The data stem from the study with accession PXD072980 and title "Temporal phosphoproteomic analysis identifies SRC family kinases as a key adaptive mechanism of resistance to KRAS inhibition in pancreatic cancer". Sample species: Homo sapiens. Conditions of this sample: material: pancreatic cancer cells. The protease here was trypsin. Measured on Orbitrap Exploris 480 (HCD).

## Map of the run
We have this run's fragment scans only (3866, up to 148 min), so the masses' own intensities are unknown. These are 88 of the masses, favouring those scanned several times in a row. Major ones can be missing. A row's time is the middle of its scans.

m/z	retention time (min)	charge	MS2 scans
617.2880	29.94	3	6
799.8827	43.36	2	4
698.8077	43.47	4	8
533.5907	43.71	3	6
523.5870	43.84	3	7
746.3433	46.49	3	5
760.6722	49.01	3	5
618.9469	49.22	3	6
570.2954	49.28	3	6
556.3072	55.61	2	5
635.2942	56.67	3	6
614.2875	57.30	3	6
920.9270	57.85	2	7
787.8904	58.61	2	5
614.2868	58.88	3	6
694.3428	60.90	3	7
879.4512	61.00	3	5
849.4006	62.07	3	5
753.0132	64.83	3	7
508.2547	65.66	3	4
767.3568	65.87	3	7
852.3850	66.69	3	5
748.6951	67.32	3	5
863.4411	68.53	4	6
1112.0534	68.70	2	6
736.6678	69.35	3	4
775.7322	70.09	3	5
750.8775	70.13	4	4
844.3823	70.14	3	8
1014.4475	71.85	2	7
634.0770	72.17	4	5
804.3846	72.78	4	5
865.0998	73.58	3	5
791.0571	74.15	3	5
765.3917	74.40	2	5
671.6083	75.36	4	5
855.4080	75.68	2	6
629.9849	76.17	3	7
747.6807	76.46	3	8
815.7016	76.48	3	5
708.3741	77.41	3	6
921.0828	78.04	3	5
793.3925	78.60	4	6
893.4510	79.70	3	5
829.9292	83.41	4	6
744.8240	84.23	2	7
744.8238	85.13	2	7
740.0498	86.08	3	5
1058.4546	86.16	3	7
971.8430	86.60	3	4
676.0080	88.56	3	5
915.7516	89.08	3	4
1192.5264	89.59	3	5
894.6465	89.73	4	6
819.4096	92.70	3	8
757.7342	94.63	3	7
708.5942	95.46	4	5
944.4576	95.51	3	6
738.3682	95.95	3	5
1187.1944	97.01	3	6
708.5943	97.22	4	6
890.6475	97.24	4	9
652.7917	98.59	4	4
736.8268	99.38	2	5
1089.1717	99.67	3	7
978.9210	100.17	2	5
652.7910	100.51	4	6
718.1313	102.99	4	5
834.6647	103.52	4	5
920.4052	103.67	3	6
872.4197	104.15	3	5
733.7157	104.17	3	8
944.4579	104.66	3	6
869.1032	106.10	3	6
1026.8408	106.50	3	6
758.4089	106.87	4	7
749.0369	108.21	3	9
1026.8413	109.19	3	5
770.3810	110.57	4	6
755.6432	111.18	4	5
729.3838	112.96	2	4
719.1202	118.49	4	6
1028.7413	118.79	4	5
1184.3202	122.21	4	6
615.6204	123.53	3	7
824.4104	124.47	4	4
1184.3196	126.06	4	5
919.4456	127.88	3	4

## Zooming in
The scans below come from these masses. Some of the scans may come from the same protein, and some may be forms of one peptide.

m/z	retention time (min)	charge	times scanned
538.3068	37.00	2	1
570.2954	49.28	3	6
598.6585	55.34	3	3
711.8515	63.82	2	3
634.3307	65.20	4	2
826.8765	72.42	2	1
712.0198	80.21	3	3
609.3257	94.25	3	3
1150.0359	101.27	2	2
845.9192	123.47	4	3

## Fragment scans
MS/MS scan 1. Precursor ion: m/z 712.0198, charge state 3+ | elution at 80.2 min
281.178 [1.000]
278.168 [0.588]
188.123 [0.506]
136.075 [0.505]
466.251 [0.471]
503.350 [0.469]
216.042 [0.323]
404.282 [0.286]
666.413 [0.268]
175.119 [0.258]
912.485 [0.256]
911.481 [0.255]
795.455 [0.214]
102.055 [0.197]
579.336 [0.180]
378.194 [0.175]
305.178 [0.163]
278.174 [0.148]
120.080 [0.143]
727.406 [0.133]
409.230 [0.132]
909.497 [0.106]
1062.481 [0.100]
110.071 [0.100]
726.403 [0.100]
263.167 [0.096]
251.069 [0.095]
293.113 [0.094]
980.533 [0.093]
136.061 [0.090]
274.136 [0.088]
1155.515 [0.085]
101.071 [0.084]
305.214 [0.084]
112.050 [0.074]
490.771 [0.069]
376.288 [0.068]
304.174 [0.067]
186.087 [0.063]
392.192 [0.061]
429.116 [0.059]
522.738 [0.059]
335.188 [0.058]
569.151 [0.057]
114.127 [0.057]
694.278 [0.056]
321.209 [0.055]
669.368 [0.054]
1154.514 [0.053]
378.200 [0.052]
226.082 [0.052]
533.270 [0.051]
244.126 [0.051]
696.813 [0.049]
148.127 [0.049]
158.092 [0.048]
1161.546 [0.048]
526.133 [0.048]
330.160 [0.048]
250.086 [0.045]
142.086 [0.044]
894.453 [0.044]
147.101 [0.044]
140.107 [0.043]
Top hit: [TMTpro]-VVYENAY[Phospho]GQFIGPHR (confident)
Assignments: 101.071 -> Imm-Q | 102.055 -> Imm-E | 110.071 -> Imm-H | 120.080 -> Imm-F | 136.075 -> Imm-Y | 158.092 -> y1-NH3 | 175.119 -> y1 | 216.042 -> Imm-Y(ph) | 305.214 -> intact tag | 376.288 -> a1 | 404.282 -> b1 | 409.230 -> y3 | 429.116 -> internal-NAY[Phospho] | 466.251 -> y4 | 503.350 -> b2 | 579.336 -> y5 | 666.413 -> b3 | 726.403 -> y6 | 795.455 -> b4 | 894.453 -> y8-NH3 | 909.497 -> b5 | 911.481 -> y8 | 912.485 -> y8 iso1 | 980.533 -> b6 | 1154.514 -> y9

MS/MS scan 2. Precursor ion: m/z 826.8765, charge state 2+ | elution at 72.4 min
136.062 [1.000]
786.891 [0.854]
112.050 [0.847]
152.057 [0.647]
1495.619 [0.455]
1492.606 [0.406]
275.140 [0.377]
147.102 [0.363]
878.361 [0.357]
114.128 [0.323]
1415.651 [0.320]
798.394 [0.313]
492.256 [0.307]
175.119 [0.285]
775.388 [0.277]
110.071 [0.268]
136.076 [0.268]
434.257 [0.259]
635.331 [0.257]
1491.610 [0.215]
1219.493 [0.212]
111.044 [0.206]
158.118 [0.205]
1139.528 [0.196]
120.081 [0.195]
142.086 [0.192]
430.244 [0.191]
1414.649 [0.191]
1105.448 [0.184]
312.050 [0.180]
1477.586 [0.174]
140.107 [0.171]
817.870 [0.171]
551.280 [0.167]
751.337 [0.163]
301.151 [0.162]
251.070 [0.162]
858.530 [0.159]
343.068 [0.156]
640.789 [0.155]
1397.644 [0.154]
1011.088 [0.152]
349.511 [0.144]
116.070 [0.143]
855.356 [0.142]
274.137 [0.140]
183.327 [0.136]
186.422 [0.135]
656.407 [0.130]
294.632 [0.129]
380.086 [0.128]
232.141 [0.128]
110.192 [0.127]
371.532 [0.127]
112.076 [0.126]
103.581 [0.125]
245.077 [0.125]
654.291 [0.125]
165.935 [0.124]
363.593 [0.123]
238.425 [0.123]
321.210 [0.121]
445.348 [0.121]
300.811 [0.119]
Top hit: [TMTpro]-ENSY[Phospho]PWPYGR (confident)
Assignments: 136.076 -> Imm-Y | 175.119 -> y1 | 232.141 -> y2 | 434.257 -> b1 | 492.256 -> y4 | 635.331 -> b3 | 775.388 -> y6 | 817.870 -> prec-H2O++ | 878.361 -> b4 | 1105.448 -> y8 | 1219.493 -> y9

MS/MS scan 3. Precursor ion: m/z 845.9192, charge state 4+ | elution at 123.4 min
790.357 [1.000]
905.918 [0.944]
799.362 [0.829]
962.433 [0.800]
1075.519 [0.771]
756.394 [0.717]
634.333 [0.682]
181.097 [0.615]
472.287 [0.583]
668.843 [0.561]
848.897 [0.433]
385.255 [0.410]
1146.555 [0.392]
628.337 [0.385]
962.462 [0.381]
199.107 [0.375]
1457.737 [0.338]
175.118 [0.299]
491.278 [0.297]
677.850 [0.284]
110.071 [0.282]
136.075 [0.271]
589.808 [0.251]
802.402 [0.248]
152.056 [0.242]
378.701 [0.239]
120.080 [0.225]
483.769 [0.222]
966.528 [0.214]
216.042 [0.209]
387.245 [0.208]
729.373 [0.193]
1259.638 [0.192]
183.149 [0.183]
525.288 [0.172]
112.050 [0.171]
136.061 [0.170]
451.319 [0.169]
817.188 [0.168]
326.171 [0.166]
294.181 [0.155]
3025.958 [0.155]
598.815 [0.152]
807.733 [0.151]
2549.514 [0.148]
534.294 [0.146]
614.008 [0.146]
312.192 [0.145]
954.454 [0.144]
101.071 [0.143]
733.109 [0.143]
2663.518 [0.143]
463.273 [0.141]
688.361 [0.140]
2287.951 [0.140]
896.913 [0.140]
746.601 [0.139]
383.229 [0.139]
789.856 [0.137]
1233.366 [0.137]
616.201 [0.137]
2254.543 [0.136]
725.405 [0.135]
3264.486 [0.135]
Top hit: [TMTpro]-ADHQPLTEASY[Phospho]VNLPTIALC[Carbamidomethyl]NTDSPLR (confident)
Assignments: 101.071 -> Imm-Q | 110.071 -> Imm-H | 136.075 -> Imm-Y | 175.118 -> y1 | 181.097 -> internal-PT-H2O | 199.107 -> internal-PT | 216.042 -> Imm-Y(ph) | 294.181 -> internal-PLT-H2O | 312.192 -> internal-PLT | 378.701 -> b4++ | 383.229 -> internal-PTIA | 385.255 -> y3 | 472.287 -> y4 | 483.769 -> b6++ | 491.278 -> b2 | 525.288 -> b7-H2O++ | 534.294 -> b7++ | 589.808 -> b8-H2O++ | 598.815 -> b8++ | 628.337 -> b3 | 634.333 -> b9++ | 668.843 -> b10-H2O++ | 677.850 -> b10++ | 688.361 -> y6 | 729.373 -> y13++ | 756.394 -> b4 | 790.357 -> b11-H2O++ | 799.362 -> b11++ | 802.402 -> y7 | 848.897 -> b12++ | 896.913 -> b13-H2O++ | 905.918 -> b13++ | 962.433 -> y8 | 962.462 -> b14++ | 966.528 -> b6 | 1075.519 -> y9 | 1146.555 -> y10 | 1259.638 -> y11 | 1457.737 -> y13

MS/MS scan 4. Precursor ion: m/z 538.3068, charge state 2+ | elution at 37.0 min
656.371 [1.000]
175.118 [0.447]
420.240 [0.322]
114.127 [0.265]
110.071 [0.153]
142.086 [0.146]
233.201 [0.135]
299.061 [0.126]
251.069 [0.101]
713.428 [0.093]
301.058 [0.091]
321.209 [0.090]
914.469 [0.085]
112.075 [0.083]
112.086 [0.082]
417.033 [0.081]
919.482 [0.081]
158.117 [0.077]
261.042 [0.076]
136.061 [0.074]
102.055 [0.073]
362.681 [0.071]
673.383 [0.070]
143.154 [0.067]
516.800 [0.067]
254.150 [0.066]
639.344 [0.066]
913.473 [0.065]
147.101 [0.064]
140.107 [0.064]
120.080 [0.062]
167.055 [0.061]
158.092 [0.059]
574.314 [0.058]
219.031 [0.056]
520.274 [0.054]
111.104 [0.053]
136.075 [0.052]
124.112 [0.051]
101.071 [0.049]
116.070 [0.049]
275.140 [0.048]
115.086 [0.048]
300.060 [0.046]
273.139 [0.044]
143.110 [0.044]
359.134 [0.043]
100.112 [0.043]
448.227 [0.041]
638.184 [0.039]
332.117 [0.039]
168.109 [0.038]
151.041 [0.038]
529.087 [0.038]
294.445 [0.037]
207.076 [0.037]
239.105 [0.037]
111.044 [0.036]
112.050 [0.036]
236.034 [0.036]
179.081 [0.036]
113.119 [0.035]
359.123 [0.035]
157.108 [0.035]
Top hit: [TMTpro]-DPGVLDR (doubtful)
Assignments: 112.086 -> Imm-R-NH3 | 157.108 -> y1-H2O | 158.092 -> y1-NH3 | 175.118 -> y1 | 254.150 -> internal-PGV | 420.240 -> b1 | 574.314 -> b3 | 639.344 -> y6-NH3 | 656.371 -> y6 | 673.383 -> b4

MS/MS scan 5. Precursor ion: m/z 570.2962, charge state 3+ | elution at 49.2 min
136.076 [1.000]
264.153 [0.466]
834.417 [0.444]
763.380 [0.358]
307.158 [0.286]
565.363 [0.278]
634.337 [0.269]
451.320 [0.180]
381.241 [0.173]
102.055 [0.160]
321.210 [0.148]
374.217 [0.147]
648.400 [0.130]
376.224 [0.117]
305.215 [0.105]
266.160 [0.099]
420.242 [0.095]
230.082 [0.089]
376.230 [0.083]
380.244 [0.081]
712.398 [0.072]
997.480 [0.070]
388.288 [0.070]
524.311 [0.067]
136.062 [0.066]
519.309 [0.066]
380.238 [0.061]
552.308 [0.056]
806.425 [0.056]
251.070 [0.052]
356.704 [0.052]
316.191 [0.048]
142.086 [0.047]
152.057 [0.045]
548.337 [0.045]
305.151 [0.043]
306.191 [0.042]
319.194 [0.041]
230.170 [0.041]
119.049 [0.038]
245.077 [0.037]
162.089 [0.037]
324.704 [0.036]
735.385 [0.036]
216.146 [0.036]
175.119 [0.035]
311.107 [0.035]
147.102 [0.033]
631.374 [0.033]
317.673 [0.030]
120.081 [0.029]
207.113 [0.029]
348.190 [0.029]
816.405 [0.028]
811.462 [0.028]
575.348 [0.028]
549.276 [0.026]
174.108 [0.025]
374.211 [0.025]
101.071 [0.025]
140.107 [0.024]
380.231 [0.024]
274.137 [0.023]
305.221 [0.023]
Top hit: [TMTpro]-DVDEAYM[Oxidation]NK[TMTpro] (confident)
Assignments: 102.055 -> Imm-E | 136.076 -> Imm-Y | 245.077 -> internal-DE | 305.215 -> intact tag | 311.107 -> internal-YM[Oxidation] | 324.704 -> y3-CH4SO++ | 348.190 -> y3-NH3++ | 356.704 -> y3++ | 420.242 -> b1 | 451.320 -> y1 | 519.309 -> b2 | 548.337 -> y2-NH3 | 565.363 -> y2 | 634.337 -> b3 | 648.400 -> y3-CH4SO | 712.398 -> y3 | 735.385 -> a4 | 763.380 -> b4 | 806.425 -> a5 | 811.462 -> y4-CH4SO | 816.405 -> b5-H2O | 834.417 -> b5 | 997.480 -> b6

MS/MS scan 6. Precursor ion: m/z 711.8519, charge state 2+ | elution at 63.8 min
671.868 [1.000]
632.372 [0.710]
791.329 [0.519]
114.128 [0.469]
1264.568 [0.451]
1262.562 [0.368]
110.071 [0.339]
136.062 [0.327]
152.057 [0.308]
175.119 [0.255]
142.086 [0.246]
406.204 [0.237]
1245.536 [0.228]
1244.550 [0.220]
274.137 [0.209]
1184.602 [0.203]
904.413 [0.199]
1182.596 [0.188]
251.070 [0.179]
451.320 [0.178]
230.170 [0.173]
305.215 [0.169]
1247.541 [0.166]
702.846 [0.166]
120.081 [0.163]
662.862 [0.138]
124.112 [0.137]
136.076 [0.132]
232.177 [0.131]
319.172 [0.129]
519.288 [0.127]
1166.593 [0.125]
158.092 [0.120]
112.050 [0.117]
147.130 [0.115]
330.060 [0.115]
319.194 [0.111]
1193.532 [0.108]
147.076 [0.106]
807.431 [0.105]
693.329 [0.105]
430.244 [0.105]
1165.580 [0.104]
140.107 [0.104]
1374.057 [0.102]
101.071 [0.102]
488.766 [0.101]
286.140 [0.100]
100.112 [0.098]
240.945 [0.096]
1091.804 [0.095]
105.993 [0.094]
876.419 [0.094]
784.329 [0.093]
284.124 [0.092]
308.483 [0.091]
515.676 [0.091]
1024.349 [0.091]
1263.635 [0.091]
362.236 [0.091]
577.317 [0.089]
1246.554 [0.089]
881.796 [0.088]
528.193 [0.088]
Top hit: [TMTpro]-GY[Phospho]ADLISSGR (confident)
Assignments: 136.076 -> Imm-Y | 158.092 -> y1-NH3 | 175.119 -> y1 | 305.215 -> intact tag | 319.172 -> y3 | 362.236 -> b1 | 406.204 -> y4 | 519.288 -> y5 | 632.372 -> y6 | 662.862 -> prec-H3PO4++ | 702.846 -> prec-H2O++ | 791.329 -> b4 | 876.419 -> a5 | 904.413 -> b5

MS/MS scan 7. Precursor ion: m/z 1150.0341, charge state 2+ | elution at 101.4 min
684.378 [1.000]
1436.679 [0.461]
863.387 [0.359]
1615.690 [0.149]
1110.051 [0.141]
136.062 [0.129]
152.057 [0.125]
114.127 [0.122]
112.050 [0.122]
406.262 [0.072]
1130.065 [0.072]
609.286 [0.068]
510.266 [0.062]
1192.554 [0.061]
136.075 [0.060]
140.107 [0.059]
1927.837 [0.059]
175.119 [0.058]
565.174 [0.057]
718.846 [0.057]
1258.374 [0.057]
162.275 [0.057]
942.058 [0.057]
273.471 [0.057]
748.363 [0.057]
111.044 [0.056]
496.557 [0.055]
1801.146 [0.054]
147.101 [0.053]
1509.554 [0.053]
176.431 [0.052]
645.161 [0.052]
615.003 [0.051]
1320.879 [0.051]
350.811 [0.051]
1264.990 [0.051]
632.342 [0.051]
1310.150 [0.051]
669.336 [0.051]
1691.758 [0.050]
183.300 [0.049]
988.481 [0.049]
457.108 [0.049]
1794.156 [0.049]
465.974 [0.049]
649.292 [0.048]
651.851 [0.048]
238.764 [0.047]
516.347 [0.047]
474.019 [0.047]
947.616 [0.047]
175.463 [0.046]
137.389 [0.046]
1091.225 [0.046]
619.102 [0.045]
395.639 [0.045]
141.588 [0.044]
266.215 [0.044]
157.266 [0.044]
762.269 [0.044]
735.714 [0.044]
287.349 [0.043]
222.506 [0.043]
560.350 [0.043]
Top hit: [TMTpro]-TY[Phospho]VDPFTYEDPNQAVR (fairly confident)
Assignments: 136.075 -> Imm-Y | 175.119 -> y1 | 406.262 -> b1 | 510.266 -> internal-PNQAV | 649.292 -> b2 | 684.378 -> y6 | 718.846 -> y12++ | 748.363 -> b3 | 863.387 -> b4 | 1192.554 -> y10 | 1436.679 -> y12 | 1615.690 -> b10

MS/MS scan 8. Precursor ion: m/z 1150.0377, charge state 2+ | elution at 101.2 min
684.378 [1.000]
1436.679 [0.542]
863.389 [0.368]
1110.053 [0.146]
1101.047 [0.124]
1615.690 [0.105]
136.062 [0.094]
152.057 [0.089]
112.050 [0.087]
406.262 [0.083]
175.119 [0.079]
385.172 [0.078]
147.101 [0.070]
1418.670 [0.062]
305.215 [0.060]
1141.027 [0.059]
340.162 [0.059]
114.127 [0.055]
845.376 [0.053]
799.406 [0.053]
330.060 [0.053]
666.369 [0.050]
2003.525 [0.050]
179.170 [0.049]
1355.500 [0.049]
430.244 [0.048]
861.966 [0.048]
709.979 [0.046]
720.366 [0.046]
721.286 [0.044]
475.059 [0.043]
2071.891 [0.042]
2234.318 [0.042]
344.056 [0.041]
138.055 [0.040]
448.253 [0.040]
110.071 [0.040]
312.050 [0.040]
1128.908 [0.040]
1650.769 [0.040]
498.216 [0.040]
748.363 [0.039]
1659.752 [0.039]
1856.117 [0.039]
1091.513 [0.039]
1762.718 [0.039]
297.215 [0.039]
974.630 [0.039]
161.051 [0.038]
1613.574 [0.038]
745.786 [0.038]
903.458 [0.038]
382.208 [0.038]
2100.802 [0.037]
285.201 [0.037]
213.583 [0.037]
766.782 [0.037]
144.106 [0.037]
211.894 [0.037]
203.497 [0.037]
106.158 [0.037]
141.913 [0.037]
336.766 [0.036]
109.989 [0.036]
The same precursor as scan 7 and at about the same time. Shared peaks include that scan's b1, b3, b4, b10, y1, y6 and y12.
Top hit: [TMTpro]-TY[Phospho]VDPFTYEDPNQAVR (confident)
Assignments: 175.119 -> y1 | 305.215 -> intact tag | 340.162 -> internal-PNQ | 406.262 -> b1 | 684.378 -> y6 | 720.366 -> a3 | 748.363 -> b3 | 799.406 -> y7 | 845.376 -> b4-H2O | 863.389 -> b4 | 1091.513 -> y9 | 1101.047 -> prec-H3PO4++ | 1141.027 -> prec-H2O++ | 1418.670 -> y12-H2O | 1436.679 -> y12 | 1615.690 -> b10 | 1650.769 -> y14

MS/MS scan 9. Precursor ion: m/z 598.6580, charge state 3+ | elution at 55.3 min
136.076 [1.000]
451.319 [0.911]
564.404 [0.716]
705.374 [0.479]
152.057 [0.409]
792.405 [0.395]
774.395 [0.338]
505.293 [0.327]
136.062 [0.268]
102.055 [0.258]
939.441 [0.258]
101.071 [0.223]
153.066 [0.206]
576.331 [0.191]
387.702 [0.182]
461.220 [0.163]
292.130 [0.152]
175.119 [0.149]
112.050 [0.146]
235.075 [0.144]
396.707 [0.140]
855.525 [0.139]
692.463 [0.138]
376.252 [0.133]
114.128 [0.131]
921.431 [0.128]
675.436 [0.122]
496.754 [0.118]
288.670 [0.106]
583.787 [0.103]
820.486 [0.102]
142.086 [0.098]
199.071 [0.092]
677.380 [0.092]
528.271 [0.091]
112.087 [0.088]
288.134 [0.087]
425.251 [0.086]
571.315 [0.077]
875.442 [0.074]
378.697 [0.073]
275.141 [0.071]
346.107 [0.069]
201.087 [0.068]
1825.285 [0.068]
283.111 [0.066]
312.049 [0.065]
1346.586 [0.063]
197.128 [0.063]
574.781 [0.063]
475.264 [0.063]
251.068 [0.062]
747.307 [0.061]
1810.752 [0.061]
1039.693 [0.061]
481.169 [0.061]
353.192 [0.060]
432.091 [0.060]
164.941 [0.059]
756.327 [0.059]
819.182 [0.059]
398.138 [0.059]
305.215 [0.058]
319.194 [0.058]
Top hit: [TMTpro]-AEAESM[Oxidation]YQIK[TMTpro] (confident)
Assignments: 101.071 -> Imm-Q | 102.055 -> Imm-E | 136.076 -> Imm-Y | 201.087 -> internal-EA | 235.075 -> internal-SM[Oxidation] | 292.130 -> internal-YQ | 305.215 -> intact tag | 376.252 -> b1 | 398.138 -> internal-SM[Oxidation]Y | 451.319 -> y1 | 505.293 -> b2 | 564.404 -> y2 | 576.331 -> b3 | 675.436 -> y3-NH3 | 677.380 -> a4 | 692.463 -> y3 | 705.374 -> b4 | 774.395 -> b5-H2O | 792.405 -> b5 | 855.525 -> y4 | 875.442 -> b6-CH4SO | 921.431 -> b6-H2O | 939.441 -> b6

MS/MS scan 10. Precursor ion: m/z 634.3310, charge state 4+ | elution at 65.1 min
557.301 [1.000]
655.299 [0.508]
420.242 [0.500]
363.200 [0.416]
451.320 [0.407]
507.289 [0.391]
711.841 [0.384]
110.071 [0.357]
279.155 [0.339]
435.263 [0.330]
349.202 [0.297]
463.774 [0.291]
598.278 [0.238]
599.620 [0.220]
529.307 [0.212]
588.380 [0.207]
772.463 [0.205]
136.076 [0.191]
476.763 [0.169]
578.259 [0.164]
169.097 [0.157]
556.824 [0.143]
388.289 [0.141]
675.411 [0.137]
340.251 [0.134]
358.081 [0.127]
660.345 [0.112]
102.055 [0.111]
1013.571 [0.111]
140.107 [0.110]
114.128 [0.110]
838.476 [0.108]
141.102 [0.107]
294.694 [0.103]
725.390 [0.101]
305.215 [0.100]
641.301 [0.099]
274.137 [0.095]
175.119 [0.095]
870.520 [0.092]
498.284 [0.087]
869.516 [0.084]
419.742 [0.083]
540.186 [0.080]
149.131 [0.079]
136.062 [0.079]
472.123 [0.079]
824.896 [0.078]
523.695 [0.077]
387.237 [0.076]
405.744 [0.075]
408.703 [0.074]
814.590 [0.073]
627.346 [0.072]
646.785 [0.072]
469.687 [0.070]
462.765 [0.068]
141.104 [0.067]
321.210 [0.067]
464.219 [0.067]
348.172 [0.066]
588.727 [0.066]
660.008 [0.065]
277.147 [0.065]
Top hit: [TMTpro]-DHPALNY[Phospho]NIVSGPPSHK[TMTpro] (confident)
Assignments: 110.071 -> Imm-H | 136.076 -> Imm-Y | 141.102 -> internal-PA-CO | 169.097 -> internal-PA | 279.155 -> b2++ | 294.694 -> y2++ | 305.215 -> intact tag | 358.081 -> internal-NY[Phospho] | 363.200 -> b4++ | 419.742 -> b5++ | 420.242 -> b1 | 435.263 -> y5++ | 451.320 -> y1 | 463.774 -> y6++ | 472.123 -> internal-NY[Phospho]N | 476.763 -> b6++ | 498.284 -> y7-H2O++ | 507.289 -> y7++ | 529.307 -> a2 | 556.824 -> y8++ | 557.301 -> b2 | 588.380 -> y2 | 598.278 -> b7++ | 646.785 -> b8-NH3++ | 655.299 -> b8++ | 660.008 -> y15+++ | 660.345 -> y15+++ iso1 | 675.411 -> y3 | 711.841 -> b9++ | 725.390 -> b4 | 772.463 -> y4 | 824.896 -> b12-NH3++ | 838.476 -> b5 | 869.516 -> y5 | 870.520 -> y5 iso1 | 1013.571 -> y7

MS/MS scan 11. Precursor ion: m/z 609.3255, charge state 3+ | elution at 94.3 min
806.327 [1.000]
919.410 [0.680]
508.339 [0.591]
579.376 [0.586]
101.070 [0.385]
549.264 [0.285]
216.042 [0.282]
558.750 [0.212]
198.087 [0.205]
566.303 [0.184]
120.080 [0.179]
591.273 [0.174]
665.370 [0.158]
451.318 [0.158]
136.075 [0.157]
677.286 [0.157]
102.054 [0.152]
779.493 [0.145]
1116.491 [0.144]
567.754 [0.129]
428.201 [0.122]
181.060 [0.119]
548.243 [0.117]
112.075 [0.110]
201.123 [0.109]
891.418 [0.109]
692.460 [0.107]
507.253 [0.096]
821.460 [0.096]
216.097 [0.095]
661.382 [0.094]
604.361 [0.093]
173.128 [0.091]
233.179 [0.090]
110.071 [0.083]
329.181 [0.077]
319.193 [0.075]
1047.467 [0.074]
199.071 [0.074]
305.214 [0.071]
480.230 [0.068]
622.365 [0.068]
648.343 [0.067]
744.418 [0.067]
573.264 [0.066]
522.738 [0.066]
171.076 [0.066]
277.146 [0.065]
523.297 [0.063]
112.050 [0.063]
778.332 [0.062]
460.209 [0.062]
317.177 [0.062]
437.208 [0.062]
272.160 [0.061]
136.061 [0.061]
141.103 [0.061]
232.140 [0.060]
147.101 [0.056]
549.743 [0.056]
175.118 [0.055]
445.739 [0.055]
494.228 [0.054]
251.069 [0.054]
Top hit: [TMTpro]-Y[Phospho]EELQSLAGK[TMTpro] (confident)
Assignments: 101.070 -> Imm-Q | 102.054 -> Imm-E | 136.075 -> Imm-Y | 173.128 -> internal-SL-CO | 198.087 -> internal-QS-H2O | 201.123 -> internal-SL | 216.042 -> Imm-Y(ph) | 216.097 -> internal-QS | 272.160 -> internal-SLA | 305.214 -> intact tag | 329.181 -> internal-LQS | 451.318 -> y1 | 508.339 -> y2 | 548.243 -> b1 | 579.376 -> y3 | 677.286 -> b2 | 692.460 -> y4 | 778.332 -> a3 | 779.493 -> y5 | 806.327 -> b3 | 891.418 -> a4 | 919.410 -> b4 | 1047.467 -> b5 | 1116.491 -> b6-H2O

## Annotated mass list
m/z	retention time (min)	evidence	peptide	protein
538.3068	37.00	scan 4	[TMTpro]-DPGVLDR (only a guess)	S100A11, if the peptide is right
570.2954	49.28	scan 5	[TMTpro]-DVDEAYM[Oxidation]NK[TMTpro]	KRT8 (or a close relative)
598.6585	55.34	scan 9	[TMTpro]-AEAESM[Oxidation]YQIK[TMTpro]	KRT8 (or a close relative)
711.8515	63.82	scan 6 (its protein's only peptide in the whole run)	[TMTpro]-GY[Phospho]ADLISSGR	ATP8B1 (rests on one peptide)
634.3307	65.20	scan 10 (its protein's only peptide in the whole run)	[TMTpro]-DHPALNY[Phospho]NIVSGPPSHK[TMTpro]	SPTLC1 (rests on one peptide)
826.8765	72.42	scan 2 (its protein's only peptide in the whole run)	[TMTpro]-ENSY[Phospho]PWPYGR	AURKB (rests on one peptide)
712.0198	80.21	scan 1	[TMTpro]-VVYENAY[Phospho]GQFIGPHR	TXNRD1
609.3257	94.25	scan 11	[TMTpro]-Y[Phospho]EELQSLAGK[TMTpro]	KRT8 (or a close relative)
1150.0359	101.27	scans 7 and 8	[TMTpro]-TY[Phospho]VDPFTYEDPNQAVR	EPHA4
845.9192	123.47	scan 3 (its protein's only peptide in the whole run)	[TMTpro]-ADHQPLTEASY[Phospho]VNLPTIALC[Carbamidomethyl]NTDSPLR	RPSA2 (or a close relative) (rests on one peptide)

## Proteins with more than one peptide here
- Scans 5, 9 and 11: 3 peptides of Keratin, type II cytoskeletal 8 (KRT8, P05787). These scans cover residues 199-207 and 276-295 of its 483 residues.